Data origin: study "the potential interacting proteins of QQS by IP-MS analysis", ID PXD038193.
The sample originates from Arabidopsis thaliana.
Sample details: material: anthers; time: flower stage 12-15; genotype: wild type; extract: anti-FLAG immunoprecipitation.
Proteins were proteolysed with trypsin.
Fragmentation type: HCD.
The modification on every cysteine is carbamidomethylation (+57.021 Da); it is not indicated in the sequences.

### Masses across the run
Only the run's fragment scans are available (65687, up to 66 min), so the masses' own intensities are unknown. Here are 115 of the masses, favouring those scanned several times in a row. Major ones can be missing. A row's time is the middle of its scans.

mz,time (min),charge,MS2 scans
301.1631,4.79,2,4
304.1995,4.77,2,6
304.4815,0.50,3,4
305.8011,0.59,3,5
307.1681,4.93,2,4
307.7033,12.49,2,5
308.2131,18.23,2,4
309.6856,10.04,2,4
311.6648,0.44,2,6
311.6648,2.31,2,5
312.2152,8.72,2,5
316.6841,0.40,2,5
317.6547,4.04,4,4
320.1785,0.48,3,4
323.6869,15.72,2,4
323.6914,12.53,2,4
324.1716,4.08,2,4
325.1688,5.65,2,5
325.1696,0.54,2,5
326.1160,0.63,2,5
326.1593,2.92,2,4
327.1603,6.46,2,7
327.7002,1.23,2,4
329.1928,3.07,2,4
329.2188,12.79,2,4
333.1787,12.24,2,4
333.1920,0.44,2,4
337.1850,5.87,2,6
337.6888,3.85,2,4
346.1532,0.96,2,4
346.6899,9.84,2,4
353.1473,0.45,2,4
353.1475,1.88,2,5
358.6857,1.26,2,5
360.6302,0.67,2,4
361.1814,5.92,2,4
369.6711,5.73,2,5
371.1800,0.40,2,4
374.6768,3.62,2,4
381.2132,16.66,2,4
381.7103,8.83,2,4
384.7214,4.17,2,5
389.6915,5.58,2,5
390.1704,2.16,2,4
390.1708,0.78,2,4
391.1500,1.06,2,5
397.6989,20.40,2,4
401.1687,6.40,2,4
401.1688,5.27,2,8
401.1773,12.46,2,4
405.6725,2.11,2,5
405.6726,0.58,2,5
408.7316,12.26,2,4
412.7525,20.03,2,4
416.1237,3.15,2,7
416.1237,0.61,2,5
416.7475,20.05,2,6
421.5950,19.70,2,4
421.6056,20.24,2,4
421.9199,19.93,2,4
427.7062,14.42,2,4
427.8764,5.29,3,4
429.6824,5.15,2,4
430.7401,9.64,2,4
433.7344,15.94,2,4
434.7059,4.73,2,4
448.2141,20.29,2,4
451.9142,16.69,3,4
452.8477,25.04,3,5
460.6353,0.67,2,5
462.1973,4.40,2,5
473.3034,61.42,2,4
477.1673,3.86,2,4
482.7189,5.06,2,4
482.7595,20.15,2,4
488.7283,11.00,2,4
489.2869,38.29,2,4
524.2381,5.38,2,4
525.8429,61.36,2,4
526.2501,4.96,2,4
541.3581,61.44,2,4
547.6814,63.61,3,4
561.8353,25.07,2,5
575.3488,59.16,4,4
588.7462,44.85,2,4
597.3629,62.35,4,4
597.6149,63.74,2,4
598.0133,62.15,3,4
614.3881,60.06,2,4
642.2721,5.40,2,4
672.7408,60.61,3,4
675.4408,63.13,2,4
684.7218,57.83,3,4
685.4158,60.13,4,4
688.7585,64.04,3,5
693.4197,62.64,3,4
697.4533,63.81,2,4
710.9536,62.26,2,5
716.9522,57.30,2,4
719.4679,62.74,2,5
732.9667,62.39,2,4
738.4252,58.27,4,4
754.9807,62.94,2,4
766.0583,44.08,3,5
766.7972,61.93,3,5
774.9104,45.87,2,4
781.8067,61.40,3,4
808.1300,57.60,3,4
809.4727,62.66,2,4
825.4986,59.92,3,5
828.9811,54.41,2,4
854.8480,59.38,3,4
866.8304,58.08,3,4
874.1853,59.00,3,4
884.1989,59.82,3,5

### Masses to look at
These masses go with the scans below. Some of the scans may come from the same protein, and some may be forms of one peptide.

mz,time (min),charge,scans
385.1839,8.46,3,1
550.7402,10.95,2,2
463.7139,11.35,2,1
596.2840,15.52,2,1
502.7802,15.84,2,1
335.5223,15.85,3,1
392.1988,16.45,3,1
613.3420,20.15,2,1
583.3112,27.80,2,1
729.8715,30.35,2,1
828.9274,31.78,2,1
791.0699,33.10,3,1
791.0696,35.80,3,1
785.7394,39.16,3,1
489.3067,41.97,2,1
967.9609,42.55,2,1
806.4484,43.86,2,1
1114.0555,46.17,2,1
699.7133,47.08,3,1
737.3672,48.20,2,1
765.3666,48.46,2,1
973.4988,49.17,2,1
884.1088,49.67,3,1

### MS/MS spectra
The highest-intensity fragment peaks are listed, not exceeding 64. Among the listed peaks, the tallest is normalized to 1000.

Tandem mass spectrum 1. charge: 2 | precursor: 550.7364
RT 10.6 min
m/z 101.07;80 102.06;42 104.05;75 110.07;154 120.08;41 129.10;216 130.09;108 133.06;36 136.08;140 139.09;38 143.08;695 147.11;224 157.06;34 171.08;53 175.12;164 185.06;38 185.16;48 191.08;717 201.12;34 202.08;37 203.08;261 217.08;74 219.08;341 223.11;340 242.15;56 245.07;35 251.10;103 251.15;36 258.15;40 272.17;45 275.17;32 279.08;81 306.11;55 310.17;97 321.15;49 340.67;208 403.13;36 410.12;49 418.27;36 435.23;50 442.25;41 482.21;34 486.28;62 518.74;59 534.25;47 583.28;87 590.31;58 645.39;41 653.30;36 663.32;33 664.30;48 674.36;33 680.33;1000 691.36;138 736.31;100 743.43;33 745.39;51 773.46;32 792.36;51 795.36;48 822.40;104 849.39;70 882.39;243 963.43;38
Best match: SMSDPGSTYR [99%]
Source protein: Pyruvate dehydrogenase E1 component subunit alpha-1, mitochondrial (E1 ALPHA, P52901) (or a close relative)
Marked peaks: 104.05: immonium M; 136.08: immonium Y; 175.12: y1; 191.08: a2; 219.08: b2; 306.11: b3; 321.15: y2-NH3; 340.67: y6++; 403.13: b4-H2O; 583.28: y5; 680.33: y6; 795.36: y7; 882.39: y8

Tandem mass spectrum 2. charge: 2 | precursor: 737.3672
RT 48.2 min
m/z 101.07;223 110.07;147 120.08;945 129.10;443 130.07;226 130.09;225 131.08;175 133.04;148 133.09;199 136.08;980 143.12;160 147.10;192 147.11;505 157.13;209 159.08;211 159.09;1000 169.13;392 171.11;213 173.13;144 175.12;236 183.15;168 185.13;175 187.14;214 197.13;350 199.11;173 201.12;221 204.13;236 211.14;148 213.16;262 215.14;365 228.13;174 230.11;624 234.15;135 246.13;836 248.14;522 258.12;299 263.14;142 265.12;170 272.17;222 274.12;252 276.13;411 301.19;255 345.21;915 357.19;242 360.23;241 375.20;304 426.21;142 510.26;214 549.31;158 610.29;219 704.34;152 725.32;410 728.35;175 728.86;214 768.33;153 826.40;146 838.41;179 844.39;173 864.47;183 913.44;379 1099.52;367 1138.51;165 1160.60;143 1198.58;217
Best match: QFVWSNYGFPTK [90%]
Source protein: Methionine S-methyltransferase (MMT1, Q9LTB2)
Marked peaks: 101.07: a1; 120.08: immonium F; 129.10: y1-H2O; 130.09: y1-NH3; 136.08: immonium Y; 147.11: y1; 159.09: immonium W; 171.11: internal PT-CO; 199.11: internal PT; 248.14: a2; 258.12: b2-H2O; 276.13: b2; 345.21: y3; 357.19: b3-H2O; 375.20: b3; 549.31: y5; 728.35: precursor-H2O++; 728.86: precursor-NH3++; 826.40: y7; 913.44: y8; 1099.52: y9; 1198.58: y10
Likely interfering peptide: SAENLGELLM(ox)GDQIDNSAYR (3+, m/z 738.01): 159.08: b2; 175.12: y1; 610.29: y5; 725.32: y6; 838.41: y7; 1138.51: y10

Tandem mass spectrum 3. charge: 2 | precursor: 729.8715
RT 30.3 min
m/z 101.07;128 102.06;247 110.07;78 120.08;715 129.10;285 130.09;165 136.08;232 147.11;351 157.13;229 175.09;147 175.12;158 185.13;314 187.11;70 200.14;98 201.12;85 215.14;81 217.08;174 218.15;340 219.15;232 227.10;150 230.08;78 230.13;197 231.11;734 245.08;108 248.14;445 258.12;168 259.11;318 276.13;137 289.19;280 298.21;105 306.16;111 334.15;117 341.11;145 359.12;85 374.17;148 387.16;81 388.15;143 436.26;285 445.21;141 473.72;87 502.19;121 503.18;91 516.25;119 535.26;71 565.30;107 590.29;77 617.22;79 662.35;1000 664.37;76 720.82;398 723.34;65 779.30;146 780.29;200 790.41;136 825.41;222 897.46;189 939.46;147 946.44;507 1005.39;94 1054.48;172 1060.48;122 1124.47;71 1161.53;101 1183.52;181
Best match: AILTNPANESSWR [90%]
Source protein: Protein farnesyltransferase/geranylgeranyltransferase type-1 subunit alpha (FTA, Q9LX33)
Marked peaks: 102.06: immonium E; 157.13: a2; 175.12: y1; 185.13: b2; 298.21: b3; 473.72: y8++; 535.26: y4; 664.37: b7-NH3; 946.44: y8; 1060.48: y9; 1161.53: y10
Likely interfering peptide: QFEDNYPEFAAK (2+, m/z 729.83): 147.11: y1; 218.15: y2; 276.13: b2; 289.19: y3; 436.26: y4; 662.35: y6; 825.41: y7; 939.46: y8; 1054.48: y9; 1183.52: y10

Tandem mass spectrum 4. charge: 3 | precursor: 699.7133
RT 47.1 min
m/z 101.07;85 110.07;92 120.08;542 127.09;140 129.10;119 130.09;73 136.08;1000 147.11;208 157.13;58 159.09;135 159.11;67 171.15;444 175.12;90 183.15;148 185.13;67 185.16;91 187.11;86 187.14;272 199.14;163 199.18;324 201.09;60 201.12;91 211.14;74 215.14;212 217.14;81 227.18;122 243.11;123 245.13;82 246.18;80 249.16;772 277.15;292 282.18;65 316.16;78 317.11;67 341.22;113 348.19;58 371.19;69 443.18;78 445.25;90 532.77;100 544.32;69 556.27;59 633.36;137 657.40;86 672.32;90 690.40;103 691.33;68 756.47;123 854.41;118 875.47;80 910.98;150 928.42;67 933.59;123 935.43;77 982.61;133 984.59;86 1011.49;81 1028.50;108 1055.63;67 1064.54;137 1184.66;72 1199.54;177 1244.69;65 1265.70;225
Best match: YLAENQLPSHAAIICGLVK [90%]
Source protein: Methionine S-methyltransferase (MMT1, Q9LTB2)
Marked peaks: 101.07: immonium Q; 110.07: immonium H; 129.10: y1-H2O; 130.09: y1-NH3; 136.08: immonium Y; 147.11: y1; 246.18: y2; 249.16: a2; 277.15: b2; 348.19: b3; 443.18: internal AENQ; 633.36: y12++; 875.47: y16++; 910.98: y17++; 1265.70: y12

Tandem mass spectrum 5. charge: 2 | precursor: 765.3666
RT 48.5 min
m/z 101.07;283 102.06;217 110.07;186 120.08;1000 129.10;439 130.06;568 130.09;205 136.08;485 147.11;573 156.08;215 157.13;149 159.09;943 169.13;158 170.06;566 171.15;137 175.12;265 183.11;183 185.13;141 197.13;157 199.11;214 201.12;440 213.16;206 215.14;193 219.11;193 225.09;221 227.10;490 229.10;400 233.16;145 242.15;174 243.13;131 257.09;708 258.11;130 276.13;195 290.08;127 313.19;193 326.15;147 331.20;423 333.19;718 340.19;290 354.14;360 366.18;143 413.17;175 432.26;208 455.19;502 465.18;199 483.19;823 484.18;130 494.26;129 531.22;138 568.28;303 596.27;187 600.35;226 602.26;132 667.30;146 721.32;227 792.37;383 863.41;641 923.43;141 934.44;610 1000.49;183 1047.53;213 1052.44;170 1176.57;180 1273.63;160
Best match: EVSDVFCSALFQK [60%]
Source protein: hypothetical protein (AT9943_LOCUS5795, A0A7G2E8A5), if the peptide is right
Marked peaks: 101.07: immonium Q; 102.06: a1; 120.08: immonium F; 129.10: y1-H2O; 130.09: y1-NH3; 147.11: y1; 201.12: a2; 413.17: b4-H2O; 1000.49: y8

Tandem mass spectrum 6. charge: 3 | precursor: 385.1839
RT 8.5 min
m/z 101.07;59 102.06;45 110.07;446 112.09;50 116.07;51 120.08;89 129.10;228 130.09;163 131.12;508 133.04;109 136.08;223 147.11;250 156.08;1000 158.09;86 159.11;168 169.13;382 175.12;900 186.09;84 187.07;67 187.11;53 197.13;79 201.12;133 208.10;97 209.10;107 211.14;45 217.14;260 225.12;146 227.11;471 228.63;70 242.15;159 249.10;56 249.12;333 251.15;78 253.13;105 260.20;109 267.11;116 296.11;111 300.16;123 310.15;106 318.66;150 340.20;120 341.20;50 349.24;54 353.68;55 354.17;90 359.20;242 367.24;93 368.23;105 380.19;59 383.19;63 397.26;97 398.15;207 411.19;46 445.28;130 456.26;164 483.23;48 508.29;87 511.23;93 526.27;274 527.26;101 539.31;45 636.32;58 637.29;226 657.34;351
Best match: TAHLCDPPSR [45%]
Source protein: Pyruvate dehydrogenase E1 component subunit alpha-1, mitochondrial (E1 ALPHA, P52901), if the peptide is right
Marked peaks: 110.07: immonium H; 112.09: immonium R-NH3; 133.04: immonium C(cam); 158.09: y1-NH3; 175.12: y1; 228.63: y4++; 310.15: b3; 341.20: y3-H2O; 359.20: y3; 456.26: y4

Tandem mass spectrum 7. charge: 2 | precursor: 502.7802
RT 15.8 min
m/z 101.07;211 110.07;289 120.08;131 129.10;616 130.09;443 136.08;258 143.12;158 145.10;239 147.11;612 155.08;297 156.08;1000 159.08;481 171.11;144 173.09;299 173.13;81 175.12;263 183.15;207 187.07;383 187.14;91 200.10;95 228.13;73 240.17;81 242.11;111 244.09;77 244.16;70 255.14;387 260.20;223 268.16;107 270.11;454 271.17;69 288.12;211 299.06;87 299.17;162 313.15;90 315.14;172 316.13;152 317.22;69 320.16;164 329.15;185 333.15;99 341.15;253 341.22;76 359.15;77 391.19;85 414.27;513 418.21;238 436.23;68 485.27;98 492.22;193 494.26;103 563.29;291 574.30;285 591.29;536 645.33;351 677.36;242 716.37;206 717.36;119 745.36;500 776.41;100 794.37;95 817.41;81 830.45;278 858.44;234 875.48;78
Best match: RGDYVPGLK [99%]
Source protein: Pyruvate dehydrogenase E1 component subunit alpha-1, mitochondrial (E1 ALPHA, P52901) (or a close relative)
Marked peaks: 129.10: y1-H2O; 130.09: y1-NH3; 136.08: immonium Y; 147.11: y1; 260.20: y2; 268.16: internal PGL; 317.22: y3; 329.15: b3; 414.27: y4; 492.22: b4; 494.26: precursor-NH3++; 563.29: a5; 591.29: b5; 717.36: a7; 745.36: b7; 830.45: a8; 858.44: b8

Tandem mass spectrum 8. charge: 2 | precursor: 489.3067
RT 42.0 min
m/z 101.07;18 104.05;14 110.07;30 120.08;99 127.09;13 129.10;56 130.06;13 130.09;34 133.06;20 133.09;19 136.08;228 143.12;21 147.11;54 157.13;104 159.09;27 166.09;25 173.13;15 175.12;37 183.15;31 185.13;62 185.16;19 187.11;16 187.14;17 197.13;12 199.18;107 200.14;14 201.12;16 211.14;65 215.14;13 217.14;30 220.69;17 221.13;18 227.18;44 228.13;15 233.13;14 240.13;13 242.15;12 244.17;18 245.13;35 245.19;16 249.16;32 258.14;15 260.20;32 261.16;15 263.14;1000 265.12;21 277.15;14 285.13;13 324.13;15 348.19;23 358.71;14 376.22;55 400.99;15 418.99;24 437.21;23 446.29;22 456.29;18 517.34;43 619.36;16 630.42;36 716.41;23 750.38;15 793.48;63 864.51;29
Best match: LAYLASVLK [99%]
Source protein: Methionine S-methyltransferase (MMT1, Q9LTB2)
Marked peaks: 129.10: y1-H2O; 130.09: y1-NH3; 136.08: immonium Y; 147.11: y1; 157.13: a2; 185.13: b2; 215.14: y4-NH3++; 240.13: internal ASV-H2O; 258.14: internal ASV; 260.20: y2; 348.19: b3; 446.29: y4; 517.34: y5; 619.36: b6; 630.42: y6; 793.48: y7; 864.51: y8

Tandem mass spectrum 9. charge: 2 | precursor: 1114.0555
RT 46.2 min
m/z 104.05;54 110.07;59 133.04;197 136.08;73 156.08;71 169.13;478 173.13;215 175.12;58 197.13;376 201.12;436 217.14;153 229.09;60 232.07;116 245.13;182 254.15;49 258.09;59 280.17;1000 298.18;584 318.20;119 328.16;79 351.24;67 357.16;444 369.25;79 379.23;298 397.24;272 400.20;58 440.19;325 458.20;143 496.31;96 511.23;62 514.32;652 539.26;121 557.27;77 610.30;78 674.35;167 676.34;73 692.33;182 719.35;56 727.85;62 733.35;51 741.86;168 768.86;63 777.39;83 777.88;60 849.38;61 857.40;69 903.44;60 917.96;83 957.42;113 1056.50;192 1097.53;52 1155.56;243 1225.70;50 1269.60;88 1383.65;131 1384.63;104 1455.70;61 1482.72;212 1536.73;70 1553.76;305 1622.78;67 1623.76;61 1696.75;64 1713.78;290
Best match: MIMGSVSNHVVNNVACPVTVV [99%]
Source protein: hypothetical protein (At3g17020, A0A384KJY5)
Marked peaks: 104.05: immonium M; 110.07: immonium H; 133.04: immonium C(cam); 217.14: a2; 245.13: b2; 280.17: internal PVT-H2O; 298.18: internal PVT; 318.20: y3; 328.16: internal VNN; 357.16: internal CPV; 397.24: internal PVTV; 458.20: internal CPVT; 496.31: y5-H2O; 514.32: y5; 674.35: y6; 692.33: b13++; 733.35: b14-NH3++; 741.86: b14++; 768.86: b15-NH3++; 857.40: b16++; 917.96: y18-NH3++; 957.42: b9; 1056.50: b10; 1155.56: b11; 1269.60: b12; 1383.65: b13; 1482.72: b14; 1536.73: b15-NH3; 1553.76: b15; 1696.75: b16-NH3; 1713.78: b16

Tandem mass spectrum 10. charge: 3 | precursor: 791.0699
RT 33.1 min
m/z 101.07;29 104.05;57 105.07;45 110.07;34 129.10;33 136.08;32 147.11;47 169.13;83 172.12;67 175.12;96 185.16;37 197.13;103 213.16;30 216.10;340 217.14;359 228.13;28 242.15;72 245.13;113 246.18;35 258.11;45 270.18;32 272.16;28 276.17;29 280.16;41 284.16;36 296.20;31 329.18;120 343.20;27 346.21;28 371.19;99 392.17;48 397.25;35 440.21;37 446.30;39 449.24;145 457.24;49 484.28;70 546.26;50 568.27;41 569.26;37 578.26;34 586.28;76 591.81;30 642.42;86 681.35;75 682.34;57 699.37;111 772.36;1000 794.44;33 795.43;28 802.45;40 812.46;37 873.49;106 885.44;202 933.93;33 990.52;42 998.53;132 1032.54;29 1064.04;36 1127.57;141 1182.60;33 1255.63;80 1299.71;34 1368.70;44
Best match: MIM(ox)GSVSNHVVNNVACPVTVVK [90%]
Source protein: hypothetical protein (At3g17020, A0A384KJY5)
Marked peaks: 104.05: immonium M; 110.07: immonium H; 129.10: y1-H2O; 147.11: y1; 217.14: a2; 245.13: b2; 246.18: y2; 392.17: b3; 397.25: internal PVTV; 446.30: y4; 586.28: b11++; 642.42: y6; 802.45: y7; 873.49: y8; 990.52: y19++; 1064.04: y20++; 1299.71: y12

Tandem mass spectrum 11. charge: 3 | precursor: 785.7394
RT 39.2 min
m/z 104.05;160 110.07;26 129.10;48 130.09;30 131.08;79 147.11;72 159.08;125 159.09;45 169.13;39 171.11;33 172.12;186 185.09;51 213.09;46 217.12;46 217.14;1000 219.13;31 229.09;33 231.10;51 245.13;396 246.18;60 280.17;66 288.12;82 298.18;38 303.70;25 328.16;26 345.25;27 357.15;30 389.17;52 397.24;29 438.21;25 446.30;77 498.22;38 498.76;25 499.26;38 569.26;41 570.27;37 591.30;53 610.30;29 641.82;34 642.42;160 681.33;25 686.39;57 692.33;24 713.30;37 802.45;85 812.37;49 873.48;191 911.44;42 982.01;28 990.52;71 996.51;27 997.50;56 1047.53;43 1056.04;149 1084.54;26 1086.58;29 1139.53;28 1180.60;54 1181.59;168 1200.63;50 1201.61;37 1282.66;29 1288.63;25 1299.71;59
Relative to scan 10, this peptide measures about 15.99 Da lighter. The peaks in common include scan 10's y1, y2, y4, y6, y7, y8, y12 and y19++. Moved by the same mass, divided by the ion's charge: scan 10's y20++ to 1056.04.
Best match: MIMGSVSNHVVNNVACPVTVVK [99%]
Source protein: hypothetical protein (At3g17020, A0A384KJY5)
Marked peaks: 104.05: immonium M; 110.07: immonium H; 129.10: y1-H2O; 130.09: y1-NH3; 147.11: y1; 171.11: internal VA; 217.14: a2; 229.09: internal NN; 245.13: b2; 246.18: y2; 280.17: internal PVT-H2O; 298.18: internal PVT; 328.16: internal VNN; 345.25: y3; 397.24: internal PVTV; 438.21: internal VSNH; 446.30: y4; 642.42: y6; 692.33: b13++; 802.45: y7; 873.48: y8; 982.01: y19-NH3++; 990.52: y19++; 1047.53: y20-NH3++; 1056.04: y20++; 1086.58: y10; 1200.63: y11; 1299.71: y12

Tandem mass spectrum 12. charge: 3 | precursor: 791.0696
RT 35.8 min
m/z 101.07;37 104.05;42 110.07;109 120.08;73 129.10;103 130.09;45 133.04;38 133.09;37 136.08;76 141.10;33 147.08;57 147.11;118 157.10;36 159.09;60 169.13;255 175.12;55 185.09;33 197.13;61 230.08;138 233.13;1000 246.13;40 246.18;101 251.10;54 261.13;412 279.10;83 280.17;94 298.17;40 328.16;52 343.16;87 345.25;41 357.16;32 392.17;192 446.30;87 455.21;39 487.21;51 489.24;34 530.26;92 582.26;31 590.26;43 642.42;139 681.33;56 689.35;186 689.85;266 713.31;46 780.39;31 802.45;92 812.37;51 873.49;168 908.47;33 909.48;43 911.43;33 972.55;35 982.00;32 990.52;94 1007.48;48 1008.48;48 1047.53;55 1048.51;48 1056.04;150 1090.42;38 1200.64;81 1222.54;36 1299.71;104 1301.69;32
The same precursor as scan 10, but 3 min later. A modification may sit on another residue here, which would move the fragments between the two sites. Shared peaks include scan 10's y1, y2, y4, y6, y7, y8, y12 and y19++.
Best match: M(ox)IMGSVSNHVVNNVACPVTVVK [99%]
Source protein: hypothetical protein (At3g17020, A0A384KJY5)
Marked peaks: 104.05: immonium M; 110.07: immonium H; 129.10: y1-H2O; 130.09: y1-NH3; 133.04: immonium C(cam); 147.11: y1; 197.13: b2-CH4SO; 233.13: a2; 246.18: y2; 261.13: b2; 280.17: internal PVT-H2O; 298.17: internal PVT; 345.25: y3; 357.16: internal CPV; 392.17: b3; 446.30: y4; 487.21: b9++; 642.42: y6; 802.45: y7; 873.49: y8; 909.48: y17-H2O++; 972.55: y9; 982.00: y19-NH3++; 990.52: y19++; 1047.53: y20-NH3++; 1056.04: y20++; 1200.64: y11; 1299.71: y12

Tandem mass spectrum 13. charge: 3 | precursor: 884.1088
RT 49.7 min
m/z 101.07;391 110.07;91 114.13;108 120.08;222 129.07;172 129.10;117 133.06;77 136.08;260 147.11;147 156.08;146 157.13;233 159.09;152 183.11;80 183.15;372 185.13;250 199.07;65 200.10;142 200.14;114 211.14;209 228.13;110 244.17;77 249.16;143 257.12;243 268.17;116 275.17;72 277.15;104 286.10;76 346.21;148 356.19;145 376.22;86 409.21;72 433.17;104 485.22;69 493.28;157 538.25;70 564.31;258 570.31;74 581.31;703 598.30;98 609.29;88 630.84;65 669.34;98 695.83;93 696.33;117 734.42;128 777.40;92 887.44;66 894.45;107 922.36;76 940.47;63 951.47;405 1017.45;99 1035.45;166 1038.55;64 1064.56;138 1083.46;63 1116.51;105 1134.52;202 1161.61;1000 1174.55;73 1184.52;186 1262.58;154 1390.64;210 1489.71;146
Best match: ESSFYGGHGIVGAQVPLGCGIAFAQK [99%]
Source protein: Pyruvate dehydrogenase E1 component subunit alpha-1, mitochondrial (E1 ALPHA, P52901)
Marked peaks: 101.07: immonium Q; 110.07: immonium H; 120.08: immonium F; 129.07: internal GA; 129.10: y1-H2O; 136.08: immonium Y; 147.11: y1; 157.13: internal IA-CO; 183.15: internal PL-CO; 185.13: internal IA; 199.07: b2-H2O; 200.10: internal AQ; 200.14: internal QV-CO; 211.14: internal PL; 228.13: internal QV; 257.12: internal GAQ; 268.17: internal PLG; 275.17: y2; 286.10: b3-H2O; 346.21: y3; 356.19: internal VGAQ; 485.22: internal PLGCG; 493.28: y4; 564.31: y5; 581.31: y11++; 598.30: internal PLGCGI; 630.84: y12++; 695.83: b14++; 696.33: b14++ 13C; 734.42: y7; 894.45: y8; 951.47: y9; 1017.45: b10-H2O; 1035.45: b10; 1064.56: y10; 1116.51: b11-H2O; 1134.52: b11; 1161.61: y11; 1262.58: b13; 1390.64: b14; 1489.71: b15

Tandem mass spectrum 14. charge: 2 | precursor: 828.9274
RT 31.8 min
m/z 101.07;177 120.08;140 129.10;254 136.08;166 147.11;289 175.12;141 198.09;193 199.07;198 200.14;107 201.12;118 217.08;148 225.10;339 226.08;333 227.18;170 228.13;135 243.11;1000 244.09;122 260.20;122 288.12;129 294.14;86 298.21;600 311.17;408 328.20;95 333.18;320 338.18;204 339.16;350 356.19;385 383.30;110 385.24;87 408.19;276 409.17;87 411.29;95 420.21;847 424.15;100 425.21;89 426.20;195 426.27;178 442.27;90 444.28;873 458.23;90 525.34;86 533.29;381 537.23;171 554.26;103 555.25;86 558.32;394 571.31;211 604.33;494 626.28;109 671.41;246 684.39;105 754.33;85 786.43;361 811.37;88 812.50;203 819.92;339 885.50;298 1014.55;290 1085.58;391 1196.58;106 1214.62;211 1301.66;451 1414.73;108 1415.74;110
Best match: QNISEAEVDINPSIK [99%]
Source protein: Methionine S-methyltransferase (MMT1, Q9LTB2)
Marked peaks: 101.07: a1; 129.10: y1-H2O; 147.11: y1; 199.07: internal SE-H2O; 200.14: internal NI-CO; 201.12: internal IS; 217.08: internal SE; 225.10: b2-H2O; 226.08: b2-NH3; 228.13: internal NI; 243.11: b2; 260.20: y2; 288.12: internal SEA; 328.20: a3; 338.18: b3-H2O; 339.16: b3-NH3; 356.19: b3; 425.21: b4-H2O; 426.20: b4-NH3; 426.27: y4-H2O; 444.28: y4; 554.26: b5-H2O; 558.32: y5; 626.28: b6-NH3; 671.41: y6; 754.33: b7-H2O; 786.43: y7; 819.92: precursor-H2O++; 885.50: y8; 1014.55: y9; 1085.58: y10; 1214.62: y11; 1301.66: y12; 1414.73: y13; 1415.74: y13 13C

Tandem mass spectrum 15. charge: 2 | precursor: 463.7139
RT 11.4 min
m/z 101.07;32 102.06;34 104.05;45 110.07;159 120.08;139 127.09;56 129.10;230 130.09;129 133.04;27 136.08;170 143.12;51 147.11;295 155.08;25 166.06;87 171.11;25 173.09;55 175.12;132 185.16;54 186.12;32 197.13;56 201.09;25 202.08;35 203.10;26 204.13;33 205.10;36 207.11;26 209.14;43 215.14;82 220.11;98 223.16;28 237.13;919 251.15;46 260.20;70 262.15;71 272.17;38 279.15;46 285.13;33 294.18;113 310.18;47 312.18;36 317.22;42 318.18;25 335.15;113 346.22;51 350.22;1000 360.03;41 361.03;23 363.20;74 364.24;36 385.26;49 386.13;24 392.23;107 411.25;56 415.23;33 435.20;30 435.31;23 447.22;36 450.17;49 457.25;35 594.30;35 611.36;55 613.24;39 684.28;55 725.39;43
Best match: GGSMHFYK [99%]
Source protein: Pyruvate dehydrogenase E1 component subunit alpha-1, mitochondrial (E1 ALPHA, P52901) (or a close relative)
Marked peaks: 104.05: immonium M; 110.07: immonium H; 120.08: immonium F; 129.10: y1-H2O; 130.09: y1-NH3; 136.08: immonium Y; 147.11: y1; 202.08: b3; 310.18: y2; 435.20: y7++; 457.25: y3; 594.30: y4

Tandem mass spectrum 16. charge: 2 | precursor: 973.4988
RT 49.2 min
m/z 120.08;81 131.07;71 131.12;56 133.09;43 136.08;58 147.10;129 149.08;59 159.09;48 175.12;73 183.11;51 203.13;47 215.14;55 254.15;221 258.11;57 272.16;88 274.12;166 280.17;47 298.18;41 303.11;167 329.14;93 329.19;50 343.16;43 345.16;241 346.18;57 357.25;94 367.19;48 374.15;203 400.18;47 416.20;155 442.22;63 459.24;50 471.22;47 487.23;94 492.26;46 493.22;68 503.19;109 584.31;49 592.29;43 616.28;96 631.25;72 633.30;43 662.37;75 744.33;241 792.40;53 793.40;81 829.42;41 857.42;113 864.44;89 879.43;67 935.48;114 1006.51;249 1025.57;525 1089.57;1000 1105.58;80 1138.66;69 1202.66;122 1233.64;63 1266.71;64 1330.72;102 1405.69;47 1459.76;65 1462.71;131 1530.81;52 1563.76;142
Best match: ICAAAEQIPLSSLVM(ox)GNR [99%]
Source protein: hypothetical protein (At3g17020, A0A384KJY5)
Marked peaks: 175.12: y1; 258.11: internal EQ; 274.12: b2; 280.17: internal PLS-H2O; 298.18: internal PLS; 303.11: internal CAA; 329.14: internal AEQ; 343.16: internal AAAE; 345.16: b3; 346.18: y3; 374.15: internal CAAA; 400.18: internal AAEQ; 416.20: b4; 459.24: a5; 487.23: b5; 493.22: y4; 592.29: y5; 616.28: b6; 744.33: b7; 792.40: y7; 829.42: a8; 857.42: b8; 879.43: y8; 1025.57: y10-CH4SO; 1089.57: y10; 1138.66: y11-CH4SO; 1202.66: y11; 1266.71: y12-CH4SO; 1330.72: y12; 1459.76: y13; 1530.81: y14

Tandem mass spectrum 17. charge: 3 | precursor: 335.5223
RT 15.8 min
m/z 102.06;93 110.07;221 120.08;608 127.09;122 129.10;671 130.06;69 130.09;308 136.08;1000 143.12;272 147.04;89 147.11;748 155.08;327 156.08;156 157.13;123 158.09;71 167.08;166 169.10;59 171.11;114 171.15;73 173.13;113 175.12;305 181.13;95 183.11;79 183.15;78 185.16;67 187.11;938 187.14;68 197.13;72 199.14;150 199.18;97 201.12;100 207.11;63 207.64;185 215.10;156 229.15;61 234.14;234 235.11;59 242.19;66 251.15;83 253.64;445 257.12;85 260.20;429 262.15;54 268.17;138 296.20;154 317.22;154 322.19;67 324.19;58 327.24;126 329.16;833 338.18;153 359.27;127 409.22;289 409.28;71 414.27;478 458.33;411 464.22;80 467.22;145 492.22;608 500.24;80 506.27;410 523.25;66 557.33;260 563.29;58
Same neutral mass as scan 7, at another charge and at about the same time. Recurring here: scan 7's b3, b4, y1, y2, y3 and y4.
Best match: RGDYVPGLK [99%]
Source protein: Pyruvate dehydrogenase E1 component subunit alpha-1, mitochondrial (E1 ALPHA, P52901) (or a close relative)
Marked peaks: 129.10: y1-H2O; 130.09: y1-NH3; 136.08: immonium Y; 147.11: y1; 156.08: b3-H2O++; 207.64: y4++; 242.19: y2-H2O; 260.20: y2; 268.17: internal PGL; 317.22: y3; 329.16: b3; 414.27: y4; 464.22: a4; 492.22: b4

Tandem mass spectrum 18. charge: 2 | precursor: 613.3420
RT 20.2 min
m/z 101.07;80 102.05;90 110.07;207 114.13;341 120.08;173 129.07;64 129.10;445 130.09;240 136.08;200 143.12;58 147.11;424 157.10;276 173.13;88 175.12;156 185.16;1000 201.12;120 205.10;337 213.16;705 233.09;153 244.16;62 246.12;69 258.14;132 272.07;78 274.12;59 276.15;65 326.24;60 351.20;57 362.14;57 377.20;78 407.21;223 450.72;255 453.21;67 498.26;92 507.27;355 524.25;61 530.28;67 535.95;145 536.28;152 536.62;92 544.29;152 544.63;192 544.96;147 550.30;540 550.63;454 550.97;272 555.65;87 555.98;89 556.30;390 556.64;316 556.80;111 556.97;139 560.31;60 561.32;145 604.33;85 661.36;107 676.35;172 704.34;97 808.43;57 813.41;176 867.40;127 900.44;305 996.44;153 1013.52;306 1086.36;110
Best match: LVLSHDLATEK [99%]
Source protein: Pyruvate dehydrogenase E1 component subunit alpha-1, mitochondrial (E1 ALPHA, P52901)
Marked peaks: 102.05: immonium E; 110.07: immonium H; 129.10: y1-H2O; 130.09: y1-NH3; 147.11: y1; 173.13: internal LS-CO; 185.16: a2; 201.12: internal LS; 213.16: b2; 258.14: y2-H2O; 276.15: y2; 326.24: b3; 377.20: y3; 407.21: y7++; 450.72: y8++; 453.21: internal LSHD; 498.26: y9-H2O++; 507.27: y9++; 544.29: y5-NH3; 556.80: y10++; 676.35: y6; 813.41: y7; 900.44: y8; 1013.52: y9

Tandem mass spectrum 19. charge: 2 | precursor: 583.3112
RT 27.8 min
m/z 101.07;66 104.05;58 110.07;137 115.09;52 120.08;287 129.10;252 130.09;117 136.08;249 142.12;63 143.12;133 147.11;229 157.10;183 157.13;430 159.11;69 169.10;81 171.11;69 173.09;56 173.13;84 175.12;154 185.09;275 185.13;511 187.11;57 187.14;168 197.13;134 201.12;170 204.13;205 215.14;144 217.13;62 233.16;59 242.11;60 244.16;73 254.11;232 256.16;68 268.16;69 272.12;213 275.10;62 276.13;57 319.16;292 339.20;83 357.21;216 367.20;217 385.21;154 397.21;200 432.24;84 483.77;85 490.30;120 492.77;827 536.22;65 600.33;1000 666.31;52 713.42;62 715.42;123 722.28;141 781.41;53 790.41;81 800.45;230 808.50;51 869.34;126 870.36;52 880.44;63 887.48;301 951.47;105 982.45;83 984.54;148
Best match: LTATIEDFQK [90%]
Source protein: hypothetical protein (At1g15060, A0A384L9K6)
Marked peaks: 101.07: immonium Q; 120.08: immonium F; 129.10: y1-H2O; 130.09: y1-NH3; 147.11: y1; 187.14: a2; 197.13: b2-H2O; 215.14: b2; 268.16: b3-H2O; 666.31: y5; 880.44: y7; 951.47: y8

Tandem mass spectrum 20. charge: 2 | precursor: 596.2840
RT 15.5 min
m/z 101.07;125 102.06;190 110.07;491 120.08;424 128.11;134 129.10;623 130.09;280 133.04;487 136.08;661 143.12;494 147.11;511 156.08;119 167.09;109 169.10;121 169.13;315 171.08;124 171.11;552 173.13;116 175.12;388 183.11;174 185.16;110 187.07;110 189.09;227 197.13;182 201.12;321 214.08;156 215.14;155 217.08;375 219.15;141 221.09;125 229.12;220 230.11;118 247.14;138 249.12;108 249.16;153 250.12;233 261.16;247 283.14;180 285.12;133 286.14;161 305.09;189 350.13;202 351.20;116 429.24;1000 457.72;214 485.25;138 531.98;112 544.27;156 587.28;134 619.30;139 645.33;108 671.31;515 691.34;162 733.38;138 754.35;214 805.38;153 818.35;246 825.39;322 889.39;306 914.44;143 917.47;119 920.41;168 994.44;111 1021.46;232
Best match: VATDNFDPANK [99%]
Source protein: Probable leucine-rich repeat receptor-like serine/threonine-protein kinase At3g14840 (LRR-RLK, C0LGN2)
Marked peaks: 120.08: immonium F; 129.10: y1-H2O; 130.09: y1-NH3; 143.12: a2; 147.11: y1; 171.11: b2; 261.16: y2; 283.14: internal PAN; 429.24: y4; 544.27: y5; 587.28: precursor-H2O++; 691.34: y6; 805.38: y7; 920.41: y8; 1021.46: y9

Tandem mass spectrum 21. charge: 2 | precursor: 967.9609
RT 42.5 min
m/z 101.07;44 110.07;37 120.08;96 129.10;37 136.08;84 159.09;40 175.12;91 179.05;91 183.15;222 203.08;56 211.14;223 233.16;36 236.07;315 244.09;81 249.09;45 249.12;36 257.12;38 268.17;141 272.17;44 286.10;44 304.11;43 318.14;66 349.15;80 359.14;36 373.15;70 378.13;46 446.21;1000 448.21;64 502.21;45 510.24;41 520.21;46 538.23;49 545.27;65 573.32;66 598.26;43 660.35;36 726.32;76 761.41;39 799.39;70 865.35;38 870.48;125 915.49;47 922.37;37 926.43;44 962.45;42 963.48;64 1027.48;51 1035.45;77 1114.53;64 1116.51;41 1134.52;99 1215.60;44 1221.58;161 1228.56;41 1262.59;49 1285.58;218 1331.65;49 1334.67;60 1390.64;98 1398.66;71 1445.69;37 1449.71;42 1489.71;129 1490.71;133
Relative to scan 13, the neutral mass is about 715.40 Da lighter. The peaks in common include scan 13's b10, b11, b13, b14 and b15. Moved by the same mass: that scan's y8 to 179.05 (y1 here), y9 to 236.07 (y2 here), y10 to 349.15 (y3 here), y11 to 446.21 (y4 here).
Best match: ESSFYGGHGIVGAQVPLGC [99%]
Source protein: Pyruvate dehydrogenase E1 component subunit alpha-1, mitochondrial (E1 ALPHA, P52901)
Marked peaks: 101.07: immonium Q; 110.07: immonium H; 120.08: immonium F; 136.08: immonium Y; 179.05: y1; 183.15: internal PL-CO; 211.14: internal PL; 236.07: y2; 257.12: internal GAQ; 268.17: internal PLG; 286.10: b3-H2O; 304.11: b3; 349.15: y3; 446.21: y4; 545.27: y5; 865.35: b8; 922.37: b9; 1035.45: b10; 1116.51: b11-H2O; 1134.52: b11; 1262.59: b13; 1390.64: b14; 1489.71: b15; 1490.71: b15 13C

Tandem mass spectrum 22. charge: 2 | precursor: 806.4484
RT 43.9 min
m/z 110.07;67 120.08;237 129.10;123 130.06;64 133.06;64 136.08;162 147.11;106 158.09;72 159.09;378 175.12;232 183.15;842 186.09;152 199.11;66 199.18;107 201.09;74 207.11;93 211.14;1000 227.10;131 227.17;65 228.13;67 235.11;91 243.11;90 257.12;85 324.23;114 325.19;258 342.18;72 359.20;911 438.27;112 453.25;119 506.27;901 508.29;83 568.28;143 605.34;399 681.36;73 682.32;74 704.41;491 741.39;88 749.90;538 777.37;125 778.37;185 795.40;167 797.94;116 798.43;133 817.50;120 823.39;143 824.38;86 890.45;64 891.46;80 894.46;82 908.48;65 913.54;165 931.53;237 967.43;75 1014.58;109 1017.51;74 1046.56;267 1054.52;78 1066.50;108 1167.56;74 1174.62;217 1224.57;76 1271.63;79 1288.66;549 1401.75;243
Best match: IPINQDNIVVFPSR [99%]
Source protein: Methionine S-methyltransferase (MMT1, Q9LTB2)
Marked peaks: 120.08: immonium F; 158.09: y1-NH3; 175.12: y1; 183.15: a2; 211.14: b2; 228.13: internal IN; 243.11: internal NQ; 324.23: b3; 325.19: internal PIN; 342.18: y3-NH3; 359.20: y3; 438.27: b4; 453.25: internal PINQ; 506.27: y4; 605.34: y5; 681.36: b6; 704.41: y6; 741.39: y13-NH3++; 749.90: y13++; 778.37: b7-NH3; 795.40: b7; 797.94: precursor-NH3++; 798.43: precursor-NH3++ 13C; 817.50: y7; 891.46: b8-NH3; 908.48: b8; 931.53: y8; 1046.56: y9; 1174.62: y10; 1271.63: y11-NH3; 1288.66: y11; 1401.75: y12

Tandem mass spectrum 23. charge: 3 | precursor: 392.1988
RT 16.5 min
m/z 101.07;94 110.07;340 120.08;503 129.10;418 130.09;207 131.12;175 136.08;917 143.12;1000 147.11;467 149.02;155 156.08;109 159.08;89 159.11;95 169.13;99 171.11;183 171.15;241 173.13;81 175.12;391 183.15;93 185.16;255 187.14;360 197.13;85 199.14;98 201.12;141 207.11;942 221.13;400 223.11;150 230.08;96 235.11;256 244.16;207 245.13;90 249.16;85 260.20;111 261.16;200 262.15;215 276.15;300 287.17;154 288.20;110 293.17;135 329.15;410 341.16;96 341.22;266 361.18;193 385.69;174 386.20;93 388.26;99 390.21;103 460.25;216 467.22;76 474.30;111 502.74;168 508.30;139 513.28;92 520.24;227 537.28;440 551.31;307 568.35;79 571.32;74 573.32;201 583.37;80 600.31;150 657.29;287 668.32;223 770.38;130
Best match: GLAYLHEESR [99%]
Source protein: Probable leucine-rich repeat receptor-like serine/threonine-protein kinase At3g14840 (LRR-RLK, C0LGN2) (or a close relative)
Marked peaks: 110.07: immonium H; 136.08: immonium Y; 143.12: a2; 171.11: b2; 175.12: y1; 245.13: y2-NH3; 262.15: y2; 329.15: y5++; 385.69: y6++; 386.20: precursor-H2O+++; 467.22: y7++; 502.74: y8++; 520.24: y4; 657.29: y5; 770.38: y6

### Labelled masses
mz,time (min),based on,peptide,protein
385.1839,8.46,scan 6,TAHLCDPPSR (only a guess),"E1 ALPHA, if the peptide is right"
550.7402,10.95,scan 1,SMSDPGSTYR,E1 ALPHA (or a close relative)
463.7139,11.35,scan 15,GGSMHFYK,E1 ALPHA (or a close relative)
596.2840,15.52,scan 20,VATDNFDPANK,LRR-RLK
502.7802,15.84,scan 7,RGDYVPGLK,E1 ALPHA (or a close relative)
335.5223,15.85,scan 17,RGDYVPGLK,E1 ALPHA (or a close relative)
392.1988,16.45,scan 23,GLAYLHEESR,LRR-RLK (or a close relative)
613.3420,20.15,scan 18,LVLSHDLATEK,E1 ALPHA
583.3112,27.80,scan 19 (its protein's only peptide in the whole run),LTATIEDFQK,hypothetical protein (A0A384L9K6) (rests on one peptide)
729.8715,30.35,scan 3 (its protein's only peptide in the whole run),AILTNPANESSWR,FTA (rests on one peptide)
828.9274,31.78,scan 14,QNISEAEVDINPSIK,MMT1
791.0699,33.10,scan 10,MIM(ox)GSVSNHVVNNVACPVTVVK,hypothetical protein (A0A384KJY5)
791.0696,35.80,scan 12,M(ox)IMGSVSNHVVNNVACPVTVVK,hypothetical protein (A0A384KJY5)
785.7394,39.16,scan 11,MIMGSVSNHVVNNVACPVTVVK,hypothetical protein (A0A384KJY5)
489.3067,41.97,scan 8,LAYLASVLK,MMT1
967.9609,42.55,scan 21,ESSFYGGHGIVGAQVPLGC,E1 ALPHA
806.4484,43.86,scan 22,IPINQDNIVVFPSR,MMT1
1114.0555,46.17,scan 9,MIMGSVSNHVVNNVACPVTVV,hypothetical protein (A0A384KJY5)
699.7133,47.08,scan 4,YLAENQLPSHAAIICGLVK,MMT1
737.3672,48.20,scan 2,QFVWSNYGFPTK,MMT1
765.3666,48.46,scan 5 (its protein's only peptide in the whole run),EVSDVFCSALFQK (uncertain),"hypothetical protein (A0A7G2E8A5), if the peptide is right (rests on one peptide)"
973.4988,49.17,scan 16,ICAAAEQIPLSSLVM(ox)GNR,hypothetical protein (A0A384KJY5)
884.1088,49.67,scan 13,ESSFYGGHGIVGAQVPLGCGIAFAQK,E1 ALPHA

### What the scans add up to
- Scans 1, 7, 13, 15, 17, 18 and 21: 6 peptides of Pyruvate dehydrogenase E1 component subunit alpha-1, mitochondrial (E1 ALPHA, P52901). These scans cover residues 148-155, 157-182, 245-253, 292-301 and 322-332 of its 389 residues. 3 of the peptides could also come from a close relative. Scan 6 may belong here too.
- Scans 2, 4, 8, 14 and 22: 5 peptides of Methionine S-methyltransferase (MMT1, Q9LTB2). These scans cover residues 403-411, 441-454, 577-595 and 721-747 of its 1071 residues.
- Scans 9, 10, 11, 12 and 16: 3 peptides of hypothetical protein (At3g17020, A0A384KJY5). These scans cover residues 114-131 and 139-160 of its 163 residues.
- Scans 20 and 23: 2 peptides of Probable leucine-rich repeat receptor-like serine/threonine-protein kinase At3g14840 (LRR-RLK, C0LGN2). These scans cover residues 667-677 and 782-791 of its 1020 residues. 1 of the peptides could also come from a close relative.